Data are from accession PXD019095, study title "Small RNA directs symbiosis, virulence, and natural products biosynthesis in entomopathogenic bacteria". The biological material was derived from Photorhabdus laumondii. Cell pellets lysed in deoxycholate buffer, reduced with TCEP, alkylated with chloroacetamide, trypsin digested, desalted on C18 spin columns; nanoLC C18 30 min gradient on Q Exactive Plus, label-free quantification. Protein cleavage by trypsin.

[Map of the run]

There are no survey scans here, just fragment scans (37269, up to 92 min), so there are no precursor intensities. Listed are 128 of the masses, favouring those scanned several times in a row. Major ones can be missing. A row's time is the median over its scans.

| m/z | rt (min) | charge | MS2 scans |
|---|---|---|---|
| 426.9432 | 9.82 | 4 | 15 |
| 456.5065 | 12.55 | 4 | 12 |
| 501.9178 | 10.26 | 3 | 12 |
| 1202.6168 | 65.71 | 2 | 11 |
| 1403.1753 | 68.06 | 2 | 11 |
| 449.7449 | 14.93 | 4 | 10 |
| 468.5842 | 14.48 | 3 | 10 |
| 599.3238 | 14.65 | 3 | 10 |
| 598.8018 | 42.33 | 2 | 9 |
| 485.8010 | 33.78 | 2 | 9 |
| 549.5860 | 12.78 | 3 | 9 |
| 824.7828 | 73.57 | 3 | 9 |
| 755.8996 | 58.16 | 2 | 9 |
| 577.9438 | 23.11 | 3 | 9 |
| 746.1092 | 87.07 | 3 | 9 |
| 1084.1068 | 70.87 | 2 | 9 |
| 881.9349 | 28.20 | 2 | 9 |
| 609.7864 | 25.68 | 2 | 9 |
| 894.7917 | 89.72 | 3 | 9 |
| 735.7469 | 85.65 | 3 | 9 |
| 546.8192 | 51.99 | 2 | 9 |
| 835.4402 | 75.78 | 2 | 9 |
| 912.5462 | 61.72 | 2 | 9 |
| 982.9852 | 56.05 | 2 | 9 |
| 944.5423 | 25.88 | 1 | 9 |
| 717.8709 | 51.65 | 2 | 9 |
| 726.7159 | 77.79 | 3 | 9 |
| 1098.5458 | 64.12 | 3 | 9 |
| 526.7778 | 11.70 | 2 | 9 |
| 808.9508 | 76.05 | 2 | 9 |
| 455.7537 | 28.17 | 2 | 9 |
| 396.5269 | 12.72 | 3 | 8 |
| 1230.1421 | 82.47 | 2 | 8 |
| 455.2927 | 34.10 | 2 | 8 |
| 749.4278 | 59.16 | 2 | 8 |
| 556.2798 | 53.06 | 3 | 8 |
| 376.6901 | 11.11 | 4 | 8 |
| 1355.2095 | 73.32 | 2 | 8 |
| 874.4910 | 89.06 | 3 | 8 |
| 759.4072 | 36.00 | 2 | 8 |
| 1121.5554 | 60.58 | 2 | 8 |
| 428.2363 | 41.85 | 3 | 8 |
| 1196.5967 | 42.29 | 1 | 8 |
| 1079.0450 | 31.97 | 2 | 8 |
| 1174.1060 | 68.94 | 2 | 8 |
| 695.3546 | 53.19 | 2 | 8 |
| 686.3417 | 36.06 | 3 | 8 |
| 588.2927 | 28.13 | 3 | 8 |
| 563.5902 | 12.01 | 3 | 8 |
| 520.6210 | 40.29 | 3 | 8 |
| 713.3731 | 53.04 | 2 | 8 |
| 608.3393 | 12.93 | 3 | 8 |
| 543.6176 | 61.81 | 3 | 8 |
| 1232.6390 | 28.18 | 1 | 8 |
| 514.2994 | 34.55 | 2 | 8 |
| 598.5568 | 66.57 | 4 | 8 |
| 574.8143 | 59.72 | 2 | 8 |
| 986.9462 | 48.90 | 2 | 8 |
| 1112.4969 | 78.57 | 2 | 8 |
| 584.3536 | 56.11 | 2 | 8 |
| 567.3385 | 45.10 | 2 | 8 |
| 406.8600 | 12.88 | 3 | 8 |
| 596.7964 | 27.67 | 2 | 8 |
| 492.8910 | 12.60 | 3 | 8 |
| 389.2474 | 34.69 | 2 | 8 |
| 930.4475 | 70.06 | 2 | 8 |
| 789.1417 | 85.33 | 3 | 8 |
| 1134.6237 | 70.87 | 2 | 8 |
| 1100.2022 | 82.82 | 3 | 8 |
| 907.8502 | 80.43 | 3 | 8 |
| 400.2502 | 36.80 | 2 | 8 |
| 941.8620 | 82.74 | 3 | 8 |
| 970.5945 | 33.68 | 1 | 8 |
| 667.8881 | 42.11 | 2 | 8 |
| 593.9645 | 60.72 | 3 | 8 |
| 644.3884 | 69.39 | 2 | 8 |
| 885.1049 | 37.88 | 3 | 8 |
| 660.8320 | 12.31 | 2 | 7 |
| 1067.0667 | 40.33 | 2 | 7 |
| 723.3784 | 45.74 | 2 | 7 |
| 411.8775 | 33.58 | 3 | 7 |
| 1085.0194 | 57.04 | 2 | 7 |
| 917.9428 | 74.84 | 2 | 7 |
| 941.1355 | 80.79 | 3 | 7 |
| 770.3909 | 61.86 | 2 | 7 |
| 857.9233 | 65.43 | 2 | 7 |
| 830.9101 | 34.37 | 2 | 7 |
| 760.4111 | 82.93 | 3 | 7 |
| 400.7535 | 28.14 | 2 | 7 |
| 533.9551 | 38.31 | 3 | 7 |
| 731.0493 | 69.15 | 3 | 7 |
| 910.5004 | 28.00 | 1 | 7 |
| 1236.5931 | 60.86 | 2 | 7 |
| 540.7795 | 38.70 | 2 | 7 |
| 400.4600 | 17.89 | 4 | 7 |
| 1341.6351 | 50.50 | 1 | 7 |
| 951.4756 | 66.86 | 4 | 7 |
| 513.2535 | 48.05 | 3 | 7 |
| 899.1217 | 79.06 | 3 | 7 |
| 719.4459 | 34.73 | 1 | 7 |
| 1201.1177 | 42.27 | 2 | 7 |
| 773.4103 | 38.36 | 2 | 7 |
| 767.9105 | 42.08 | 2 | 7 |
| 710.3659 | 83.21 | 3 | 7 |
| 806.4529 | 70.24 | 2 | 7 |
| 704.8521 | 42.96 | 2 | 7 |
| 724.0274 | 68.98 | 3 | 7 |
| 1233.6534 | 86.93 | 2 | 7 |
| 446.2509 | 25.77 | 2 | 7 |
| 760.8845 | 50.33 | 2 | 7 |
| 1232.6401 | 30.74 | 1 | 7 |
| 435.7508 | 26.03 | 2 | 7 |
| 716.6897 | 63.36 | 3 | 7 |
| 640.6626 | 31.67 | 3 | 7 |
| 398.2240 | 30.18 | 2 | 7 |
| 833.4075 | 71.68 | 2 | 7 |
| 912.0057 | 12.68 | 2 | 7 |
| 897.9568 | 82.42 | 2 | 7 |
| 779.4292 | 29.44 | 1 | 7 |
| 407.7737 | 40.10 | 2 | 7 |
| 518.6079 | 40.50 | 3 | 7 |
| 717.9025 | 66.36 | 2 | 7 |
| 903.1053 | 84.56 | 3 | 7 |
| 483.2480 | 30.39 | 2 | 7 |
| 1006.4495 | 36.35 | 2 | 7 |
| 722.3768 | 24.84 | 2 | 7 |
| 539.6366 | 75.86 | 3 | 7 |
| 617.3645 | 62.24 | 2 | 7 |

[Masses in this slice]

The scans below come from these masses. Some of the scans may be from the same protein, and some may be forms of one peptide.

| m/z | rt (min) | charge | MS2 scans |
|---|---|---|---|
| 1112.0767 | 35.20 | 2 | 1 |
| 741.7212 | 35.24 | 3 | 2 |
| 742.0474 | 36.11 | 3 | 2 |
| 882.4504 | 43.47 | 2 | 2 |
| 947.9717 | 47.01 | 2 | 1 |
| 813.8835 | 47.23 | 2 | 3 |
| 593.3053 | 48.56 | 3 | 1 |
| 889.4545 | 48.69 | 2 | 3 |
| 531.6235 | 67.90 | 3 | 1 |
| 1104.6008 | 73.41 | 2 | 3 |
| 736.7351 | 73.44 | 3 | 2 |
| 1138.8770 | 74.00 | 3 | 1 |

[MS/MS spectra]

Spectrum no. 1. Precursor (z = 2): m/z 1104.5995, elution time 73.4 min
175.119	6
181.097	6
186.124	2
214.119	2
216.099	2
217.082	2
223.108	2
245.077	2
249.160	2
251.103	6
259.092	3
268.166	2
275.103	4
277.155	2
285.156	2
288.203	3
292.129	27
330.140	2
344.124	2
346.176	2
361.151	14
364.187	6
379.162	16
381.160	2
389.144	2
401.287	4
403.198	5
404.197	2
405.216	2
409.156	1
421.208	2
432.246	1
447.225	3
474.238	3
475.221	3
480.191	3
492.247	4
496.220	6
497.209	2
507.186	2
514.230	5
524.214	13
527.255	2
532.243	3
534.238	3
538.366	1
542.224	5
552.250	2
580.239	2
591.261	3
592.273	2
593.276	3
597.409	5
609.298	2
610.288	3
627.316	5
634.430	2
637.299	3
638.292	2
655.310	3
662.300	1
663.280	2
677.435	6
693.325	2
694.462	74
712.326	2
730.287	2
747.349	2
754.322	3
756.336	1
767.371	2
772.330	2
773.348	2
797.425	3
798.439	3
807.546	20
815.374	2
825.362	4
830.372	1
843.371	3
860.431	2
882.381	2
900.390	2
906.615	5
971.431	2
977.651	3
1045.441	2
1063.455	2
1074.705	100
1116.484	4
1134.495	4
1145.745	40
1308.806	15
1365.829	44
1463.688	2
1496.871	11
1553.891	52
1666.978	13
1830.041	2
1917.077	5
Top candidate: YQSYIGMGYAPAVLPPVILR
Confidence: 99%
Protein: Glycine dehydrogenase (decarboxylating) (gcvP, Q7N199)
Matched peaks: y1 at 175.119; y2 at 288.203; y3 at 401.287; y5 at 597.409; y6 at 694.462; y7 at 807.546; y8 at 906.615; y9 at 977.651; y10 at 1074.705; y11 at 1145.745; y12 at 1308.806; y13 at 1365.829; y14 at 1496.871; y15 at 1553.891; y16 at 1666.978; y17 at 1830.041; y18 at 1917.077; b2 at 292.129; b3 at 379.162; b4 at 542.224; b5 at 655.310; b6 at 712.326; b7 at 843.371; b8 at 900.390; b9 at 1063.455; b10 at 1134.495; y6-NH3 at 677.435; b2-NH3 at 275.103; b3-H2O at 361.151; b4-H2O at 524.214; b5-H2O at 637.299; b7-H2O at 825.362; b8-H2O at 882.381; b9-H2O at 1045.441; b10-H2O at 1116.484; a4 at 514.230; a5 at 627.316; a7 at 815.374; internal-QS at 216.099; internal-SY-CO at 223.108; internal-YI-CO at 249.160; internal-SY at 251.103; internal-PAV at 268.166; internal-YI at 277.155; internal-SYI-H2O at 346.176; internal-SYI at 364.187; internal-YAPA at 403.198; internal-GMGY at 409.156; internal-SYIG at 421.208; internal-QSYI at 492.247; internal-YAPA isotope at 404.197; b5-H2O isotope at 638.292

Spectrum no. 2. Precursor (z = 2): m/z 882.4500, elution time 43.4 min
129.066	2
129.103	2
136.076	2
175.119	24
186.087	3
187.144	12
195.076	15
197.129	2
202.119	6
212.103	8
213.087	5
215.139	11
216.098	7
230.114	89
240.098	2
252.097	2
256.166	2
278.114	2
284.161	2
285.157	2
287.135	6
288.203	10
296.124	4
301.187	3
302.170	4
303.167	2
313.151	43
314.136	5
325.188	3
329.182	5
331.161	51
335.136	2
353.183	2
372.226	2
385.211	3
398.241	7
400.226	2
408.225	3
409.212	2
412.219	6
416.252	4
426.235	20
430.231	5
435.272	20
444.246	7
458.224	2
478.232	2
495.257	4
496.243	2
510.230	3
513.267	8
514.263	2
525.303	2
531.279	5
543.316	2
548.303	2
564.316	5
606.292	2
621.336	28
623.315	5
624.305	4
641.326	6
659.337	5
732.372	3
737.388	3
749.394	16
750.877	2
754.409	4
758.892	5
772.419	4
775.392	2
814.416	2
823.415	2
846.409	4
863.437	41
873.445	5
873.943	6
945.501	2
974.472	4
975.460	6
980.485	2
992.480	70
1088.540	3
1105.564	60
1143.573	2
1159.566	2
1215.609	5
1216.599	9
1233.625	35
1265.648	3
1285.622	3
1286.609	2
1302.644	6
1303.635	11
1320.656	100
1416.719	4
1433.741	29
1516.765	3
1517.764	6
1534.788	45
Top candidate: TQTLSQLENQGEFIR
Confidence: 99%
Protein: Glycine dehydrogenase (decarboxylating) (gcvP, Q7N199)
Matched peaks: y1 at 175.119; y2 at 288.203; y3 at 435.272; y4 at 564.316; y5 at 621.336; y6 at 749.394; y7 at 863.437; y8 at 992.480; y9 at 1105.564; y10 at 1233.625; y11 at 1320.656; y12 at 1433.741; y13 at 1534.788; b2 at 230.114; b3 at 331.161; b4 at 444.246; b5 at 531.279; b6 at 659.337; b7 at 772.419; b10 at 1143.573; y6-NH3 at 732.372; y7-NH3 at 846.409; y8-H2O at 974.472; y8-NH3 at 975.460; y9-NH3 at 1088.540; y10-H2O at 1215.609; y10-NH3 at 1216.599; y11-H2O at 1302.644; y11-NH3 at 1303.635; y12-NH3 at 1416.719; y13-H2O at 1516.765; y13-NH3 at 1517.764; y13-H2O++ at 758.892; y14-NH3++ at 823.415; b2-H2O at 212.103; b2-NH3 at 213.087; b3-H2O at 313.151; b3-NH3 at 314.136; b4-H2O at 426.235; b5-H2O at 513.267; b6-H2O at 641.326; b7-H2O at 754.409; a2 at 202.119; a3 at 303.167; a4 at 416.252; precursor-H2O++ at 873.445; precursor-NH3++ at 873.943; internal-QG at 186.087; internal-TL-CO at 187.144; internal-TL-H2O at 197.129; internal-TL at 215.139; internal-SQ at 216.098; internal-TLS-H2O at 284.161; internal-TLS at 302.170; internal-LSQ at 329.182; internal-QTLS at 430.231; internal-SQLE at 458.224; b5-H2O isotope at 514.263

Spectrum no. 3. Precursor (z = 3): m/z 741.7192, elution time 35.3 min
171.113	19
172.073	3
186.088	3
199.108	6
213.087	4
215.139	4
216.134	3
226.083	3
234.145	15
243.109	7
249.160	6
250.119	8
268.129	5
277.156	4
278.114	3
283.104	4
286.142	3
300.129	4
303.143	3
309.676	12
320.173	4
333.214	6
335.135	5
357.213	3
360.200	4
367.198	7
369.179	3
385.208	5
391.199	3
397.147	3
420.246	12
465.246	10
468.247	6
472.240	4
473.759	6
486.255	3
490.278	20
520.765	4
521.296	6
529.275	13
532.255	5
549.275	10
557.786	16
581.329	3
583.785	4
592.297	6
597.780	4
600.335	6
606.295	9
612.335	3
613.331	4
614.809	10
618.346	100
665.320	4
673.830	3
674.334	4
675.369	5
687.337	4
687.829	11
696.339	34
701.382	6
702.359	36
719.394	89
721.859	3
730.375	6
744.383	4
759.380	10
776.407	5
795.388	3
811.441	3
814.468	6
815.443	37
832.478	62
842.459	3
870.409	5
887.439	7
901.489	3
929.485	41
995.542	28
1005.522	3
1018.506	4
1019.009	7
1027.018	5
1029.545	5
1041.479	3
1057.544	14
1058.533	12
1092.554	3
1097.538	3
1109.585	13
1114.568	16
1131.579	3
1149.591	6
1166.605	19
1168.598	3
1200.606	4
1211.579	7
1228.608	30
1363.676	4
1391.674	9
Top candidate: AVYRPDINQGNYLTPTSVSK
Confidence: 99%
Protein: Outer membrane protein assembly factor BamE (bamE, A0A6L9JRY5)
Matched peaks: y2 at 234.145; y3 at 333.214; y4 at 420.246; y5 at 521.296; y6 at 618.346; y6++ at 309.676; y7 at 719.394; y7++ at 360.200; y8 at 832.478; y9 at 995.542; y10 at 1109.585; y11 at 1166.605; y18++ at 1027.018; b2 at 171.113; b4 at 490.278; b6 at 702.359; b7 at 815.443; b8 at 929.485; b8++ at 465.246; b9 at 1057.544; b9++ at 529.275; b10 at 1114.568; b10++ at 557.786; b11 at 1228.608; b11++ at 614.809; b12 at 1391.674; b12++ at 696.339; y2-H2O at 216.134; y6-H2O at 600.335; y7-H2O at 701.382; y8-H2O at 814.468; y10-NH3 at 1092.554; y18-NH3++ at 1018.506; b9-NH3++ at 520.765; b10-NH3 at 1097.538; b10-NH3++ at 549.275; b11-NH3 at 1211.579; b11-NH3++ at 606.295; b12-H2O++ at 687.337; b12-NH3++ at 687.829; a8 at 901.489; a9 at 1029.545; a11 at 1200.606; a12 at 1363.676; internal-GN at 172.073; internal-QG at 186.088; internal-TP at 199.108; internal-PD at 213.087; internal-LT at 215.139; internal-NQ at 243.109; internal-YL-CO at 249.160; internal-NY-CO at 250.119; internal-PTS-H2O at 268.129; internal-YL at 277.156; internal-NY at 278.114; internal-PTS at 286.142; internal-NQG at 300.129; internal-YR at 320.173; internal-GNY at 335.135; internal-PTSV at 385.208; internal-NYL at 391.199; internal-PTSVS at 472.240; internal-YRPD at 532.255; y18-NH3++ isotope at 1019.009; b9 isotope at 1058.533

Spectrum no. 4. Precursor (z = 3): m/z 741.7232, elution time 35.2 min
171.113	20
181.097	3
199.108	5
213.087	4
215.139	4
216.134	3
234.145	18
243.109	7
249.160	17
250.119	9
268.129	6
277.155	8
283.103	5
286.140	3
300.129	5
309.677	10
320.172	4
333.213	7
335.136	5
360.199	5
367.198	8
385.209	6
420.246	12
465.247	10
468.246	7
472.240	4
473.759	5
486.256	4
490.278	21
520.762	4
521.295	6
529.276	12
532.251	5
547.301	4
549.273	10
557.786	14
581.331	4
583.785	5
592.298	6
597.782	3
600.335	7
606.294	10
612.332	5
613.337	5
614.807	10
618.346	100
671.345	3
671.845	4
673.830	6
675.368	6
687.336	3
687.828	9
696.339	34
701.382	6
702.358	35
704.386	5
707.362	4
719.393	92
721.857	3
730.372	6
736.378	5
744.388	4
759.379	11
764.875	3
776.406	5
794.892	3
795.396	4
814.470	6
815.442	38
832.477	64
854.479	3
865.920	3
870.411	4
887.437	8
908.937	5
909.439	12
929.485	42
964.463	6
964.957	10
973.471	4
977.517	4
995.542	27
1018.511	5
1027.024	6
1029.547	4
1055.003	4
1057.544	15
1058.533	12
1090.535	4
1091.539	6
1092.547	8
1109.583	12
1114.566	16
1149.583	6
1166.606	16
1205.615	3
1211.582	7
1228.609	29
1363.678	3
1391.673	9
The same precursor as scan 3 and at about the same time. Shared peaks include scan 3's y6++, y7, y7++, y8, y9, y10, y11 and y18++.
Top candidate: AVYRPDINQGNYLTPTSVSK
Confidence: 90%
Protein: Outer membrane protein assembly factor BamE (bamE, A0A6L9JRY5)
Matched peaks: y2 at 234.145; y3 at 333.213; y4 at 420.246; y5 at 521.295; y6 at 618.346; y6++ at 309.677; y7 at 719.393; y7++ at 360.199; y8 at 832.477; y9 at 995.542; y10 at 1109.583; y11 at 1166.606; y18++ at 1027.024; b2 at 171.113; b4 at 490.278; b6 at 702.358; b7 at 815.442; b8 at 929.485; b8++ at 465.247; b9 at 1057.544; b9++ at 529.276; b10 at 1114.566; b10++ at 557.786; b11 at 1228.609; b11++ at 614.807; b12 at 1391.673; b12++ at 696.339; y2-H2O at 216.134; y6-H2O at 600.335; y7-H2O at 701.382; y8-H2O at 814.470; y11-NH3 at 1149.583; y18-NH3++ at 1018.511; b9-NH3++ at 520.762; b10-NH3++ at 549.273; b11-NH3 at 1211.582; b11-NH3++ at 606.294; b12-H2O++ at 687.336; b12-NH3++ at 687.828; b14-NH3++ at 794.892; a9 at 1029.547; a12 at 1363.678; internal-TP-H2O at 181.097; internal-TP at 199.108; internal-PD at 213.087; internal-LT at 215.139; internal-NQ at 243.109; internal-YL-CO at 249.160; internal-PTS-H2O at 268.129; internal-YL at 277.155; internal-PTS at 286.140; internal-NQG at 300.129; internal-YR at 320.172; internal-GNY at 335.136; internal-PTSV at 385.209; internal-PTSVS at 472.240; internal-YRPD at 532.251; b14-NH3++ isotope at 795.396; b9 isotope at 1058.533

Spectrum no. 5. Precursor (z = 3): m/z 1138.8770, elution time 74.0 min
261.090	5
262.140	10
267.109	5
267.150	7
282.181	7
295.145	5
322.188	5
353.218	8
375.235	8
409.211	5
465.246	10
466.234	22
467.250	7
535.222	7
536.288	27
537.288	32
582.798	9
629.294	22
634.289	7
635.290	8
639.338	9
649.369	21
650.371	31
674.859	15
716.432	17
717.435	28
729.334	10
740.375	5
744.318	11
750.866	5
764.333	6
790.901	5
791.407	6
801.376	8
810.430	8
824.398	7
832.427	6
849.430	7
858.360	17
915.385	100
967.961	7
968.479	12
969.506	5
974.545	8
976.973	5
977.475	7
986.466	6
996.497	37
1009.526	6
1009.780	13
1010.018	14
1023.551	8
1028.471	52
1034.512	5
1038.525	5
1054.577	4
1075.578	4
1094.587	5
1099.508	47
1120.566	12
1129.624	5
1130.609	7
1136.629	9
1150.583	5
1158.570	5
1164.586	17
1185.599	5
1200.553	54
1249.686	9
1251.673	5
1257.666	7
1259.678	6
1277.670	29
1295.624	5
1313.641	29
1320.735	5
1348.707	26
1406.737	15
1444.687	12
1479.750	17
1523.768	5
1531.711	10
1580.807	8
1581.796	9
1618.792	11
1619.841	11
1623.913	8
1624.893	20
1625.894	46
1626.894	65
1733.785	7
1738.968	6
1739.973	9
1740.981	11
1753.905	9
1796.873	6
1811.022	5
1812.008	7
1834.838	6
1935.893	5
Top candidate: FFYDRPGLPAIAMTTDSSMLTAIGNDYGFDK
Confidence: 99%
Protein: Phosphoheptose isomerase (gmhA, A0A6L9JLN3)
Matched peaks: y2 at 262.140; y3 at 409.211; y4 at 466.234; y5 at 629.294; y6 at 744.318; y7 at 858.360; y8 at 915.385; y9 at 1028.471; y10 at 1099.508; y11 at 1200.553; y12 at 1313.641; y13 at 1444.687; y14 at 1531.711; y16 at 1733.785; y17 at 1834.838; y28+++ at 986.466; b2 at 295.145; b5 at 729.334; b8 at 996.497; b10 at 1164.586; b10++ at 582.798; b11 at 1277.670; b11++ at 639.338; b12 at 1348.707; b12++ at 674.859; b13 at 1479.750; b13++ at 740.375; b14 at 1580.807; b14++ at 790.901; b16 at 1796.873; b21++ at 1158.570; y12-H2O at 1295.624; b15-H2O++ at 832.427; b18-H2O++ at 976.973; a2 at 267.150; a11 at 1249.686; internal-LPA at 282.181; internal-PAIA at 353.218; b14++ isotope at 791.407; b18-H2O++ isotope at 977.475; b14 isotope at 1581.796

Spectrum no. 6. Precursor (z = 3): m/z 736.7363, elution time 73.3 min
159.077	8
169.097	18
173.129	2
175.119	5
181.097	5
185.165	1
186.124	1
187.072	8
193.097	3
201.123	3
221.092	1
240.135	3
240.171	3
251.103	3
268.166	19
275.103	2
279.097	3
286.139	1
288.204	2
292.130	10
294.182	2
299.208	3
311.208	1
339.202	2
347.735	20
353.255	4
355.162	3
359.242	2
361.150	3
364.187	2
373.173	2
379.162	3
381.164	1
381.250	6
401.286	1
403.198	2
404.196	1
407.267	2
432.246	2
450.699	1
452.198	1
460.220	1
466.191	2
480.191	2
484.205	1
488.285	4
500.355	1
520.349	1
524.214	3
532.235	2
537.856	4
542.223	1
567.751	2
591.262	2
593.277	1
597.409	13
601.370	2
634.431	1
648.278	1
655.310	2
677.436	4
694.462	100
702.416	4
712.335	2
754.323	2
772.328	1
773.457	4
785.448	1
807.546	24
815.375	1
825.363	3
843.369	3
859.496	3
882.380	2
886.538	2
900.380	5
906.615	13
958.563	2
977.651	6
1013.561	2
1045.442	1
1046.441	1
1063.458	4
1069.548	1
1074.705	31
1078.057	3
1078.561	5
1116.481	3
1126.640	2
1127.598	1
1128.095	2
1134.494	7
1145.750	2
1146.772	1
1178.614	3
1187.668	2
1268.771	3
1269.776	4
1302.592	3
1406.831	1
Same neutral mass as scan 1, in a different charge state and at about the same time. Shared peaks include that scan's y3, y5, y6, y7, y8, y9, y10 and y11.
Top candidate: YQSYIGMGYAPAVLPPVILR
Confidence: 99%
Protein: Glycine dehydrogenase (decarboxylating) (gcvP, Q7N199)
Matched peaks: y1 at 175.119; y2 at 288.204; y3 at 401.286; y4 at 500.355; y5 at 597.409; y5++ at 299.208; y6 at 694.462; y6++ at 347.735; y7 at 807.546; y8 at 906.615; y9 at 977.651; y10 at 1074.705; y10++ at 537.856; y11 at 1145.750; b2 at 292.130; b3 at 379.162; b4 at 542.223; b5 at 655.310; b6 at 712.335; b7 at 843.369; b9 at 1063.458; b10 at 1134.494; b12 at 1302.592; y6-NH3 at 677.436; b2-NH3 at 275.103; b3-H2O at 361.150; b4-H2O at 524.214; b7-H2O at 825.363; b8-H2O at 882.380; b9-H2O at 1045.442; b10-H2O at 1116.481; a7 at 815.375; internal-AP at 169.097; internal-GY-CO at 193.097; internal-GY at 221.092; internal-APA at 240.135; internal-SY at 251.103; internal-PAV at 268.166; internal-PPV at 294.182; internal-APAV at 339.202; internal-SYI at 364.187; internal-PAVL at 381.250; internal-YAPA at 403.198; internal-VLPP at 407.267; internal-PPVIL at 520.349; b9-H2O isotope at 1046.441
Likely interfering peptide: DAVTQVINLLDSGK/2 at m/z 736.90, with b2 at 187.072; b3 at 286.139; y8 at 859.496; y9 at 958.563; y11 at 1187.668

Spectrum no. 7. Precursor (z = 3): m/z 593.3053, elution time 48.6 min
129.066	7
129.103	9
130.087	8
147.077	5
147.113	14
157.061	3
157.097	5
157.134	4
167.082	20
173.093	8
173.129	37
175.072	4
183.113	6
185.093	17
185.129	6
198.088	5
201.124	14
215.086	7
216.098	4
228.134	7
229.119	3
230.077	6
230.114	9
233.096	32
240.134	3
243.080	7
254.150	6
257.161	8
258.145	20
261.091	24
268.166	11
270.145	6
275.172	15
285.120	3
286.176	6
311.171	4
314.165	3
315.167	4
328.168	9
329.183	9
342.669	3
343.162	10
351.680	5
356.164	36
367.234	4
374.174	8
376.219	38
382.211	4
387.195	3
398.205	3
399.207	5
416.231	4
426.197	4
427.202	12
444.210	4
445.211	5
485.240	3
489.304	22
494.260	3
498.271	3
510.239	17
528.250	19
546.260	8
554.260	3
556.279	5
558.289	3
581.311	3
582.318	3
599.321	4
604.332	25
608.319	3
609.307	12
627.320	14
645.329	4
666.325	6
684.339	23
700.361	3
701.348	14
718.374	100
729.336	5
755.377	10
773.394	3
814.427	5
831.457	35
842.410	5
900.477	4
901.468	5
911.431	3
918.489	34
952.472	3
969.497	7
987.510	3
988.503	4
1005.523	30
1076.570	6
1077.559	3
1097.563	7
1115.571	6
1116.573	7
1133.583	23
Top candidate: EMLATVGASSLNDLTQK
Confidence: 99%
Protein: Glycine dehydrogenase (decarboxylating) (gcvP, Q7N199)
Matched peaks: y1 at 147.113; y2 at 275.172; y3 at 376.219; y4 at 489.304; y5 at 604.332; y6 at 718.374; y7 at 831.457; y7++ at 416.231; y8 at 918.489; y9 at 1005.523; y11 at 1133.583; b2 at 261.091; b3 at 374.174; b4 at 445.211; b5 at 546.260; b6 at 645.329; b8 at 773.394; y1-H2O at 129.103; y1-NH3 at 130.087; y2-H2O at 257.161; y2-NH3 at 258.145; y6-H2O at 700.361; y6-NH3 at 701.348; y7-NH3 at 814.427; y8-H2O at 900.477; y8-NH3 at 901.468; y9-H2O at 987.510; y9-NH3 at 988.503; y9-H2O++ at 494.260; y11-H2O at 1115.571; y11-H2O++ at 558.289; y12-NH3++ at 608.319; b2-H2O at 243.080; b3-H2O at 356.164; b4-H2O at 427.202; b5-H2O at 528.250; b6-H2O at 627.320; b7-H2O at 684.339; b8-H2O at 755.377; b9-H2O at 842.410; a2 at 233.096; internal-GA at 129.066; internal-SS-CO at 147.077; internal-SS-H2O at 157.061; internal-VG at 157.097; internal-LA-CO at 157.134; internal-AT at 173.093; internal-TV-CO at 173.129; internal-SS at 175.072; internal-TV-H2O at 183.113; internal-LA at 185.129; internal-GAS-H2O at 198.088; internal-TV at 201.124; internal-GAS at 216.098; internal-LN at 228.134; internal-DL at 229.119; internal-ND at 230.077; internal-TQ at 230.114; internal-LAT-H2O at 268.166; internal-LAT at 286.176; internal-SLN at 315.167; internal-ATVG at 329.183; internal-LND at 343.162; internal-NDLT at 444.210; y11-H2O isotope at 1116.573

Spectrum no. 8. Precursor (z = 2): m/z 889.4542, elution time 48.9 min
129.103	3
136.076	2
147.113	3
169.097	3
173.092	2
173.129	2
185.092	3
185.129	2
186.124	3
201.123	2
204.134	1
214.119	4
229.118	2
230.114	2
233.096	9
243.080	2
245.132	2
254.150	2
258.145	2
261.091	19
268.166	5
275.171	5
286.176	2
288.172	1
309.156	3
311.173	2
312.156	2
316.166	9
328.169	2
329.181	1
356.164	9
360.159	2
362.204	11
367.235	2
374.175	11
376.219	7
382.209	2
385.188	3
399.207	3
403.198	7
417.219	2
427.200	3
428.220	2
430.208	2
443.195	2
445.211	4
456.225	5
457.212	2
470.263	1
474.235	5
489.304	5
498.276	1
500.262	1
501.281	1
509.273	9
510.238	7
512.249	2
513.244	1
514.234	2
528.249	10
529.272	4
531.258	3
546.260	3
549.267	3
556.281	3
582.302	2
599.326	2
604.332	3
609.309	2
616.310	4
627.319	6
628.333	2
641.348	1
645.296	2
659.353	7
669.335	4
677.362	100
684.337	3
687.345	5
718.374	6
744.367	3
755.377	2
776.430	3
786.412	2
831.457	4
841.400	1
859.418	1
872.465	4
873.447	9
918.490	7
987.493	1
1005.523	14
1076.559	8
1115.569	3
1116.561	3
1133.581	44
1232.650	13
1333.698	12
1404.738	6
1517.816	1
The same neutral mass as scan 7, in a different charge state and at about the same time. The peaks in common include scan 7's y3, y4, y5, y6, y7, y8, y9 and y11.
Top candidate: EMLATVGASSLNDLTQK
Confidence: 99%
Protein: Glycine dehydrogenase (decarboxylating) (gcvP, Q7N199)
Matched peaks: y1 at 147.113; y2 at 275.171; y3 at 376.219; y4 at 489.304; y5 at 604.332; y6 at 718.374; y7 at 831.457; y8 at 918.490; y9 at 1005.523; y10 at 1076.559; y11 at 1133.581; y12 at 1232.650; y13 at 1333.698; y14 at 1404.738; y15 at 1517.816; b2 at 261.091; b3 at 374.175; b4 at 445.211; b5 at 546.260; y1-H2O at 129.103; y2-NH3 at 258.145; y11-H2O at 1115.569; y11-NH3 at 1116.561; b2-H2O at 243.080; b3-H2O at 356.164; b4-H2O at 427.200; b5-H2O at 528.249; b6-H2O at 627.319; b7-H2O at 684.337; b8-H2O at 755.377; a2 at 233.096; a4 at 417.219; internal-AT at 173.092; internal-TV-CO at 173.129; internal-LA at 185.129; internal-TV at 201.123; internal-DL at 229.118; internal-TQ at 230.114; internal-ML at 245.132; internal-LAT-H2O at 268.166; internal-LAT at 286.176; internal-MLA at 316.166; internal-ATVG at 329.181; b6-H2O isotope at 628.333

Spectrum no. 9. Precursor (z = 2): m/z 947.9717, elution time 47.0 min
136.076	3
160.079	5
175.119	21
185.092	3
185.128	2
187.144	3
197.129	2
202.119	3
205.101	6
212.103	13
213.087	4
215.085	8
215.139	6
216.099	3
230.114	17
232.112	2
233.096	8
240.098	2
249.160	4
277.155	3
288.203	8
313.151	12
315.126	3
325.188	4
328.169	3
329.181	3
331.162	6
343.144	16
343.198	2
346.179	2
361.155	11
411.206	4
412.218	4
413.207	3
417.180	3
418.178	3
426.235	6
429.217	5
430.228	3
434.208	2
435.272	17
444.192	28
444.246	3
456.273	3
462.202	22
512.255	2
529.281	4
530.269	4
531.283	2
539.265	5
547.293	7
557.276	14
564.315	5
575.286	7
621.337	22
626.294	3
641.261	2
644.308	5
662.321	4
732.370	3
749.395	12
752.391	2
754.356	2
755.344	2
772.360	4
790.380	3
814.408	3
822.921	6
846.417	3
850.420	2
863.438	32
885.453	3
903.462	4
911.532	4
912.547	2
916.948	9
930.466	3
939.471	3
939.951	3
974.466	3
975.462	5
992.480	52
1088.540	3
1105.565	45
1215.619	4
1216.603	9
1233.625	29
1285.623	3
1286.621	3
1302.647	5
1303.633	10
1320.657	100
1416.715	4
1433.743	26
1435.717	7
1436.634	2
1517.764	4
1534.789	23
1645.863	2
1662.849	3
Compared with scan 2, the neutral mass is about 131.04 Da heavier. Shared peaks include that scan's y6, y7, y8, y9, y10, y11, y12 and y13. Shifted by that mass: scan 2's b2 to 361.155 (b3 here), b3 to 462.202 (b4 here), b4 to 575.286 (b5 here), b5 to 662.321 (b6 here), b6 to 790.380 (b7 here).
Top candidate: MTQTLSQLENQGEFIR
Confidence: 99%
Protein: Glycine dehydrogenase (decarboxylating) (gcvP, Q7N199)
Matched peaks: y1 at 175.119; y2 at 288.203; y3 at 435.272; y4 at 564.315; y5 at 621.337; y6 at 749.395; y7 at 863.438; y8 at 992.480; y9 at 1105.565; y10 at 1233.625; y11 at 1320.657; y12 at 1433.743; y13 at 1534.789; y14 at 1662.849; b2 at 233.096; b3 at 361.155; b4 at 462.202; b5 at 575.286; b6 at 662.321; b7 at 790.380; b8 at 903.462; y4-NH3 at 547.293; y6-NH3 at 732.370; y7-NH3 at 846.417; y8-H2O at 974.466; y8-NH3 at 975.462; y9-NH3 at 1088.540; y10-H2O at 1215.619; y10-NH3 at 1216.603; y11-H2O at 1302.647; y11-NH3 at 1303.633; y12-NH3 at 1416.715; y13-NH3 at 1517.764; y14-H2O++ at 822.921; b2-H2O at 215.085; b3-H2O at 343.144; b4-H2O at 444.192; b5-H2O at 557.276; b6-H2O at 644.308; b7-H2O at 772.360; b8-H2O at 885.453; a2 at 205.101; a4 at 434.208; internal-TL-CO at 187.144; internal-TL-H2O at 197.129; internal-TQ-CO at 202.119; internal-TQ-H2O at 212.103; internal-TL at 215.139; internal-SQ at 216.099; internal-TQ at 230.114; internal-TQT-H2O at 313.151; internal-QGE at 315.126; internal-QTL-H2O at 325.188; internal-LSQ at 329.181; internal-TQT at 331.162; internal-QTL at 343.198; internal-QTLS at 430.228; internal-TQTL at 444.246

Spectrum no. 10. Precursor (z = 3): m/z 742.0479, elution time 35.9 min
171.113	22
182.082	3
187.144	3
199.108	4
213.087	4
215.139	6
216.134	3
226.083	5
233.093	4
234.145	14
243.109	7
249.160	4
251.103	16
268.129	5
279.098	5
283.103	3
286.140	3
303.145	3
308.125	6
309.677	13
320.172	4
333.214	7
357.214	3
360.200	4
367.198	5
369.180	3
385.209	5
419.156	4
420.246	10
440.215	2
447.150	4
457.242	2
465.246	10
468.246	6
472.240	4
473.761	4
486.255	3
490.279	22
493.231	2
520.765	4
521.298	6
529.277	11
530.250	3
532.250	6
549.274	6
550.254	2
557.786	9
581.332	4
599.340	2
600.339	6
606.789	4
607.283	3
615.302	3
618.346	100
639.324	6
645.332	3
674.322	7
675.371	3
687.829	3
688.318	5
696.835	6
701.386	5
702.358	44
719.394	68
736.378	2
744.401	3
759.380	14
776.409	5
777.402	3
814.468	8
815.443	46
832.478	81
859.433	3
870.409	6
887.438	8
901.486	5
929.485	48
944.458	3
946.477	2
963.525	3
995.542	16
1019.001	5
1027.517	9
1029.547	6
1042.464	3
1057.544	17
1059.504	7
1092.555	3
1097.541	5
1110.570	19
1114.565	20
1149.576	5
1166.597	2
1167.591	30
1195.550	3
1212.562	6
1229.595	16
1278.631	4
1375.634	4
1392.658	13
Relative to scan 4, this peptide measures about 0.97 Da heavier. The peaks in common include that scan's y4, y5, y6, y6++, y7, y7++, y8 and y9. Shifted by that mass, divided by the ion's charge: scan 4's b11 to 1229.595, b11++ to 615.302, b12 to 1392.658, b12++ to 696.835, y10 to 1110.570.
Top candidate: AVYRPDINQGN(+0.98)YLTPTSVSK
Confidence: 99%
Protein: Outer membrane protein assembly factor BamE (bamE, A0A6L9JRY5)
Matched peaks: y2 at 234.145; y3 at 333.214; y4 at 420.246; y5 at 521.298; y6 at 618.346; y6++ at 309.677; y7 at 719.394; y7++ at 360.200; y8 at 832.478; y9 at 995.542; y10 at 1110.570; y11 at 1167.591; y18++ at 1027.517; b2 at 171.113; b4 at 490.279; b6 at 702.358; b7 at 815.443; b8 at 929.485; b8++ at 465.246; b9 at 1057.544; b9++ at 529.277; b10 at 1114.565; b10++ at 557.786; b11 at 1229.595; b11++ at 615.302; b12 at 1392.658; b12++ at 696.835; y2-H2O at 216.134; y6-H2O at 600.339; y7-H2O at 701.386; y8-H2O at 814.468; y10-H2O at 1092.555; y11-H2O at 1149.576; y12-NH3 at 1278.631; y12-H2O++ at 639.324; y18-NH3++ at 1019.001; b9-NH3++ at 520.765; b10-NH3 at 1097.541; b10-NH3++ at 549.274; b11-NH3 at 1212.562; b11-NH3++ at 606.789; b12-NH3 at 1375.634; b12-H2O++ at 687.829; b12-NH3++ at 688.318; a8 at 901.486; a9 at 1029.547; precursor-NH3+++ at 736.378; internal-LT-CO at 187.144; internal-TP at 199.108; internal-PD at 213.087; internal-LT at 215.139; internal-NQ at 243.109; internal-N(+0.98)Y-CO at 251.103; internal-PTS-H2O at 268.129; internal-N(+0.98)Y at 279.098; internal-PTS at 286.140; internal-YR at 320.172; internal-PTSV at 385.209; internal-PDIN at 440.215; internal-PTSVS at 472.240; internal-N(+0.98)YLT at 493.231; internal-YRPD at 532.250; b11-NH3++ isotope at 607.283

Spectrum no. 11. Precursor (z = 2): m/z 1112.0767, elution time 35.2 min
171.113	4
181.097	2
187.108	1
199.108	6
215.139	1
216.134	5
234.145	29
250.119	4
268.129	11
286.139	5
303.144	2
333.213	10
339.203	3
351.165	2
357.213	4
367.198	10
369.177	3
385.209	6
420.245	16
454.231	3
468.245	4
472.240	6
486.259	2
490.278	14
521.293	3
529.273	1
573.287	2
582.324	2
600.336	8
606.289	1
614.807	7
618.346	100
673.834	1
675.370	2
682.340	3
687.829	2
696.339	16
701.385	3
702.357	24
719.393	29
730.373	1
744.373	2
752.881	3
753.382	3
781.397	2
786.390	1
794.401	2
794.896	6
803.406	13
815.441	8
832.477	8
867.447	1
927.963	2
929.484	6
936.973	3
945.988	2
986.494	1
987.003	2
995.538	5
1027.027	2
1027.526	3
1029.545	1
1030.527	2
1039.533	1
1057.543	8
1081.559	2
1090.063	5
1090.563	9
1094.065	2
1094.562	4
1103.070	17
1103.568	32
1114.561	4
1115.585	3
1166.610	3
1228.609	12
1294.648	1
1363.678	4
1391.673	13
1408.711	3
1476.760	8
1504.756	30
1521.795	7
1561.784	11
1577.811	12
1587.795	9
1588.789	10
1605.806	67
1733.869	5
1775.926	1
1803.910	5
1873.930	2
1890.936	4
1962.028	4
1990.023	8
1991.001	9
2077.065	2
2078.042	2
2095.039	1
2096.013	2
The same neutral mass as scan 3, at another charge and at about the same time. The peaks in common include that scan's y4, y5, y6, y7, y8, y9, y11 and y18++.
Top candidate: AVYRPDINQGNYLTPTSVSK
Confidence: 99%
Protein: Outer membrane protein assembly factor BamE (bamE, A0A6L9JRY5)
Matched peaks: y2 at 234.145; y3 at 333.213; y4 at 420.245; y5 at 521.293; y6 at 618.346; y7 at 719.393; y8 at 832.477; y9 at 995.538; y11 at 1166.610; y13 at 1408.711; y14 at 1521.795; y16 at 1733.869; y16++ at 867.447; y18++ at 1027.027; b2 at 171.113; b4 at 490.278; b6 at 702.357; b7 at 815.441; b8 at 929.484; b9 at 1057.543; b10 at 1114.561; b11 at 1228.609; b11++ at 614.807; b12 at 1391.673; b12++ at 696.339; b13 at 1504.756; b13++ at 752.881; b14 at 1605.806; b14++ at 803.406; b16 at 1803.910; b17 at 1890.936; y2-H2O at 216.134; y6-H2O at 600.336; y7-H2O at 701.385; b9-H2O at 1039.533; b11-NH3++ at 606.289; b12-NH3++ at 687.829; b13-NH3++ at 744.373; b14-H2O at 1587.795; b14-NH3 at 1588.789; b14-H2O++ at 794.401; b14-NH3++ at 794.896; b17-H2O++ at 936.973; b18-H2O++ at 986.494; a9 at 1029.545; a12 at 1363.678; a13 at 1476.760; a14 at 1577.811; a16 at 1775.926; precursor-H2O++ at 1103.070; precursor-NH3++ at 1103.568; internal-TP-H2O at 181.097; internal-SV at 187.108; internal-TP at 199.108; internal-LT at 215.139; internal-PTS-H2O at 268.129; internal-PTS at 286.139; internal-PTSV at 385.209; internal-PTSVS at 472.240; b13++ isotope at 753.382; b18-H2O++ isotope at 987.003; y18++ isotope at 1027.526

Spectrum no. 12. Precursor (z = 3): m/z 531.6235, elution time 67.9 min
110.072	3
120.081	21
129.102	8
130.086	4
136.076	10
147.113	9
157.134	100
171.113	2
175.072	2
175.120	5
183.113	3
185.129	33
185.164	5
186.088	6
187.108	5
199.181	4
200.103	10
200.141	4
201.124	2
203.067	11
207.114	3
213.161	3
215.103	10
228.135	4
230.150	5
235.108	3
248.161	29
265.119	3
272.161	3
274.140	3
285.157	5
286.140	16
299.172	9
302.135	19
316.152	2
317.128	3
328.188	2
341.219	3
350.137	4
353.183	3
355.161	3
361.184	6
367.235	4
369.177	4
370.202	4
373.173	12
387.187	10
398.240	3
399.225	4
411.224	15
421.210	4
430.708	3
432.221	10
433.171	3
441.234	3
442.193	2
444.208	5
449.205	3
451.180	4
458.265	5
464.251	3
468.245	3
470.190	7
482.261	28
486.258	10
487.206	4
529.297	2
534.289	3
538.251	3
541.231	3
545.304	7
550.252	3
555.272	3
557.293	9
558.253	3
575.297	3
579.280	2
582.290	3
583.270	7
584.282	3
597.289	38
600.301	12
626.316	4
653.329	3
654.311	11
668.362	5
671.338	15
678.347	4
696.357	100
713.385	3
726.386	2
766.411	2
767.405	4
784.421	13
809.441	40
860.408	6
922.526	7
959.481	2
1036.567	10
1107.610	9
Top candidate: AISDVANLIVDAYTK
Confidence: 99%
Protein: Phosphoheptose isomerase (gmhA, A0A6L9JLN3)
Matched peaks: y1 at 147.113; y2 at 248.161; y3 at 411.224; y4 at 482.261; y5 at 597.289; y6 at 696.357; y7 at 809.441; y8 at 922.526; y9 at 1036.567; y10 at 1107.610; y12+++ at 441.234; b2 at 185.129; b3 at 272.161; b4 at 387.187; b5 at 486.258; b6 at 557.293; b7 at 671.338; b8 at 784.421; y1-H2O at 129.102; y1-NH3 at 130.086; y2-H2O at 230.150; y4-H2O at 464.251; y5-H2O at 579.280; y6-H2O at 678.347; y10-H2O++ at 545.304; b4-H2O at 369.177; b5-H2O at 468.245; b7-H2O at 653.329; b7-NH3 at 654.311; b8-H2O at 766.411; a2 at 157.134; a5 at 458.265; a6 at 529.297; internal-VA at 171.113; internal-SD-CO at 175.072; internal-IS-H2O at 183.113; internal-IV-CO at 185.164; internal-AN at 186.088; internal-DV-CO at 187.108; internal-NL-CO at 200.141; internal-IS at 201.124; internal-SD at 203.067; internal-AY-CO at 207.114; internal-IV at 213.161; internal-DV at 215.103; internal-NL at 228.135; internal-AY at 235.108; internal-YT at 265.119; internal-VAN at 285.157; internal-DVA at 286.140; internal-ANL at 299.172; internal-SDV at 302.135; internal-ISD at 316.152; internal-IVD at 328.188; internal-NLI at 341.219; internal-DAY at 350.137; internal-SDVA at 373.173; internal-VANL at 398.240; internal-IVDA at 399.225; internal-VDAY at 449.205; internal-DAYT at 451.180; immonium Y at 136.076

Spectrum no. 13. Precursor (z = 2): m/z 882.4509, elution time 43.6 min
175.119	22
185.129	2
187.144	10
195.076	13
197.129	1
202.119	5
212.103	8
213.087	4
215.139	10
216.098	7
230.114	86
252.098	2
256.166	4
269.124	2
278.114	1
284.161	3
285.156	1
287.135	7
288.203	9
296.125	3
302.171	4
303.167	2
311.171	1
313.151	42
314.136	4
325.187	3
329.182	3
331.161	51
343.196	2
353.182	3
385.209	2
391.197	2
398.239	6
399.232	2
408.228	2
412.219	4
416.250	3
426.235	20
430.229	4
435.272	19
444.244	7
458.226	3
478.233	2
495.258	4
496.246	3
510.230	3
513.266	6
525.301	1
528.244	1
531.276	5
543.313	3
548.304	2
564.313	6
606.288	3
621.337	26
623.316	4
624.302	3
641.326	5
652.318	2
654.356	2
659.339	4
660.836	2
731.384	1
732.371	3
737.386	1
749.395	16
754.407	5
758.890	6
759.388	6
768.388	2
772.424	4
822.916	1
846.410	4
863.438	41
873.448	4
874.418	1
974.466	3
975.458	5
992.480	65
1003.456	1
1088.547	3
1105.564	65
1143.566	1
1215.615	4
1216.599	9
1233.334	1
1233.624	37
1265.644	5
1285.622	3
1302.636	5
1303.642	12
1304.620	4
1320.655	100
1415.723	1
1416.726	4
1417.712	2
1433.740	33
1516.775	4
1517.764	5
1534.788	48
The same precursor as scan 2 and at about the same time. Recurring here: scan 2's y6, y7, y8, y9, y10, y11, y12 and y13.
Top candidate: TQTLSQLENQGEFIR
Confidence: 99%
Protein: Glycine dehydrogenase (decarboxylating) (gcvP, Q7N199)
Matched peaks: y1 at 175.119; y2 at 288.203; y3 at 435.272; y4 at 564.313; y5 at 621.337; y6 at 749.395; y7 at 863.438; y8 at 992.480; y9 at 1105.564; y10 at 1233.624; y11 at 1320.655; y11++ at 660.836; y12 at 1433.740; y13 at 1534.788; b2 at 230.114; b3 at 331.161; b4 at 444.244; b5 at 531.276; b6 at 659.339; b7 at 772.424; b10 at 1143.566; y6-H2O at 731.384; y6-NH3 at 732.371; y7-NH3 at 846.410; y8-H2O at 974.466; y8-NH3 at 975.458; y9-NH3 at 1088.547; y10-H2O at 1215.615; y10-NH3 at 1216.599; y11-H2O at 1302.636; y11-NH3++ at 652.318; y12-H2O at 1415.723; y13-H2O at 1516.775; y13-NH3 at 1517.764; y13-H2O++ at 758.890; y13-NH3++ at 759.388; y14-H2O++ at 822.916; b2-H2O at 212.103; b2-NH3 at 213.087; b3-H2O at 313.151; b3-NH3 at 314.136; b4-H2O at 426.235; b5-H2O at 513.266; b6-H2O at 641.326; b7-H2O at 754.407; a2 at 202.119; a3 at 303.167; a4 at 416.250; precursor-H2O++ at 873.448; internal-TL-CO at 187.144; internal-TL-H2O at 197.129; internal-TL at 215.139; internal-SQ at 216.098; internal-TLS-H2O at 284.161; internal-TLS at 302.171; internal-LSQ-H2O at 311.171; internal-QTL-H2O at 325.187; internal-LSQ at 329.182; internal-QTL at 343.196; internal-QTLS at 430.229; internal-SQLE at 458.226

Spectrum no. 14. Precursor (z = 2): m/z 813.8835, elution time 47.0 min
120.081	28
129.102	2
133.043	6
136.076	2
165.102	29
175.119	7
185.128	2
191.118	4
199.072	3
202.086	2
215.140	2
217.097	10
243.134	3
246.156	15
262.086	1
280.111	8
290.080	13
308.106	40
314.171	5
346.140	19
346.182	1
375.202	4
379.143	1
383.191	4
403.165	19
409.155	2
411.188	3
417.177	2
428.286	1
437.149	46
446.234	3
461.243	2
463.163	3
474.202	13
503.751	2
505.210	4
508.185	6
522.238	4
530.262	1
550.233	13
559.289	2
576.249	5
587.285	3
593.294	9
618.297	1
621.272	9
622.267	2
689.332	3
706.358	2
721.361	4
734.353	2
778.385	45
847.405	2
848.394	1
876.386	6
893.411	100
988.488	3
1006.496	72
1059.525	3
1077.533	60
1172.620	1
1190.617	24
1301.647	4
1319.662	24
Top candidate: unidentified

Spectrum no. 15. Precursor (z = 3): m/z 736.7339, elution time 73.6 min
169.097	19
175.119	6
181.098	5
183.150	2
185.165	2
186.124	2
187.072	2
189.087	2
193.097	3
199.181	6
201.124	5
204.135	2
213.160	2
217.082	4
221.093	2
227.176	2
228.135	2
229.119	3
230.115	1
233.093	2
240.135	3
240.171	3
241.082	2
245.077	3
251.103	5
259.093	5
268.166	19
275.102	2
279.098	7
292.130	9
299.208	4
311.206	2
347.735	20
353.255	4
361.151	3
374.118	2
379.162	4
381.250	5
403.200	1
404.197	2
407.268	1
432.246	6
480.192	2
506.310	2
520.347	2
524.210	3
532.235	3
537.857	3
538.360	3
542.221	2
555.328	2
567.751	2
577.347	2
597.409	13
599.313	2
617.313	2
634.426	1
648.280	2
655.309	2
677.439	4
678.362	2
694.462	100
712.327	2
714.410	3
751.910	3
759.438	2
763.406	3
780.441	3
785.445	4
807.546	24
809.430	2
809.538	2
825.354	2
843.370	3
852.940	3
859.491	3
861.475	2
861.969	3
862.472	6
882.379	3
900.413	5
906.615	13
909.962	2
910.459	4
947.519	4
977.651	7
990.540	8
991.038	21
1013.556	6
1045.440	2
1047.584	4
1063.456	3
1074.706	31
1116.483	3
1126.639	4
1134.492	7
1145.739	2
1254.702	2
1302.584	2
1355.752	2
Same neutral mass as scan 1, in a different charge state and at about the same time. The peaks in common include scan 1's y1, y5, y6, y7, y8, y9, y10 and y11.
Top candidate: YQSYIGMGYAPAVLPPVILR
Confidence: 99%
Protein: Glycine dehydrogenase (decarboxylating) (gcvP, Q7N199)
Matched peaks: y1 at 175.119; y5 at 597.409; y5++ at 299.208; y6 at 694.462; y6++ at 347.735; y7 at 807.546; y8 at 906.615; y9 at 977.651; y10 at 1074.706; y10++ at 537.857; y11 at 1145.739; b2 at 292.130; b3 at 379.162; b4 at 542.221; b5 at 655.309; b6 at 712.327; b7 at 843.370; b9 at 1063.456; b10 at 1134.492; b12 at 1302.584; y6-NH3 at 677.439; b2-NH3 at 275.102; b3-H2O at 361.151; b4-H2O at 524.210; b7-H2O at 825.354; b8-H2O at 882.379; b9-H2O at 1045.440; b10-H2O at 1116.483; internal-AP at 169.097; internal-VL-CO at 185.165; internal-GY-CO at 193.097; internal-IL-CO at 199.181; internal-VL at 213.160; internal-GY at 221.093; internal-IL at 227.176; internal-SY-H2O at 233.093; internal-APA at 240.135; internal-SY at 251.103; internal-PAV at 268.166; internal-PAVL at 381.250; internal-YAPA at 403.200; internal-VLPP at 407.268; internal-PPVIL at 520.347; y10++ isotope at 538.360

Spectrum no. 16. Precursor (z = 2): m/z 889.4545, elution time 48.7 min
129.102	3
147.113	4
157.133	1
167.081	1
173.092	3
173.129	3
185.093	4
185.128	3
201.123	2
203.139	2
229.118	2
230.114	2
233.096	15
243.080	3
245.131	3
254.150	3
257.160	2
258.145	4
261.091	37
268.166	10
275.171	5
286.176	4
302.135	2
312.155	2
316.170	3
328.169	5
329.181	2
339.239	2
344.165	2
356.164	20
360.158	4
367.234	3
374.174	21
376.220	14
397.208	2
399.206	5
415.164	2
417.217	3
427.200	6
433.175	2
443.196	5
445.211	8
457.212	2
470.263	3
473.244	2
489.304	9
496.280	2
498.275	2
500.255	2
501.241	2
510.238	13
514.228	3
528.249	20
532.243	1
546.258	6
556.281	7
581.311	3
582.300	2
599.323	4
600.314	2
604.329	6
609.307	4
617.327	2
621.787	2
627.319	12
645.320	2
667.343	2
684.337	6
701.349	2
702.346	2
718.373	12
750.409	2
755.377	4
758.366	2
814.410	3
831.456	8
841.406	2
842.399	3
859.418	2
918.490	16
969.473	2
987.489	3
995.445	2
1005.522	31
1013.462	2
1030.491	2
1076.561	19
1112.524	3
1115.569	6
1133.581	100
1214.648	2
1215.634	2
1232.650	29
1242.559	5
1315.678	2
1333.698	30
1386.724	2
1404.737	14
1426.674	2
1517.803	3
Same neutral mass as scan 7, at another charge and at about the same time. Shared peaks include scan 7's y3, y4, y5, y6, y7, y8, y9 and y11.
Top candidate: EMLATVGASSLNDLTQK
Confidence: 99%
Protein: Glycine dehydrogenase (decarboxylating) (gcvP, Q7N199)
Matched peaks: y1 at 147.113; y2 at 275.171; y3 at 376.220; y4 at 489.304; y5 at 604.329; y6 at 718.373; y7 at 831.456; y8 at 918.490; y9 at 1005.522; y10 at 1076.561; y11 at 1133.581; y12 at 1232.650; y13 at 1333.698; y14 at 1404.737; b2 at 261.091; b3 at 374.174; b4 at 445.211; b5 at 546.258; b7 at 702.346; y1-H2O at 129.102; y2-H2O at 257.160; y2-NH3 at 258.145; y6-NH3 at 701.349; y11-H2O at 1115.569; y12-H2O at 1214.648; y13-H2O at 1315.678; y14-H2O at 1386.724; y15-H2O++ at 750.409; b2-H2O at 243.080; b3-H2O at 356.164; b4-H2O at 427.200; b5-H2O at 528.249; b6-H2O at 627.319; b7-H2O at 684.337; b8-H2O at 755.377; a2 at 233.096; a4 at 417.217; internal-LA-CO at 157.133; internal-AT at 173.092; internal-TV-CO at 173.129; internal-LA at 185.128; internal-TV at 201.123; internal-DL at 229.118; internal-TQ at 230.114; internal-ML at 245.131; internal-LAT-H2O at 268.166; internal-LAT at 286.176; internal-MLA at 316.170; internal-ATVG at 329.181; y12-H2O isotope at 1215.634

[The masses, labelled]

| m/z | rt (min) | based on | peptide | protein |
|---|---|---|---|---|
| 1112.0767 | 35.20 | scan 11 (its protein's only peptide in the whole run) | AVYRPDINQGNYLTPTSVSK | bamE (rests on one peptide) |
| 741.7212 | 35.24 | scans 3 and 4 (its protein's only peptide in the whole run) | AVYRPDINQGNYLTPTSVSK | bamE (rests on one peptide) |
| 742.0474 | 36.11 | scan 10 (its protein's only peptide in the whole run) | AVYRPDINQGN(+0.98)YLTPTSVSK | bamE (rests on one peptide) |
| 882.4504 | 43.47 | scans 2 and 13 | TQTLSQLENQGEFIR | gcvP |
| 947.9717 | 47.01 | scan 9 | MTQTLSQLENQGEFIR | gcvP |
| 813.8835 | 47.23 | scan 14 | not assigned | - |
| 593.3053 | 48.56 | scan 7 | EMLATVGASSLNDLTQK | gcvP |
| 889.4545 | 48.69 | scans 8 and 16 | EMLATVGASSLNDLTQK | gcvP |
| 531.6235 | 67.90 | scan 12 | AISDVANLIVDAYTK | gmhA |
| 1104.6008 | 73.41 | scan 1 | YQSYIGMGYAPAVLPPVILR | gcvP |
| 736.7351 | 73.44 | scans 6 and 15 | YQSYIGMGYAPAVLPPVILR | gcvP |
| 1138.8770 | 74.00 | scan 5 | FFYDRPGLPAIAMTTDSSMLTAIGNDYGFDK | gmhA |

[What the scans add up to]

- Scans 1, 2, 6, 7, 8, 9, 13, 15 and 16: 4 peptides of Glycine dehydrogenase (decarboxylating) (gcvP, Q7N199). These scans cover residues 1-16, 28-44 and 81-100 of its 958 residues.
- Scans 5 and 12: 2 peptides of Phosphoheptose isomerase (gmhA, A0A6L9JLN3). These scans cover residues 30-44 and 71-101 of its 196 residues.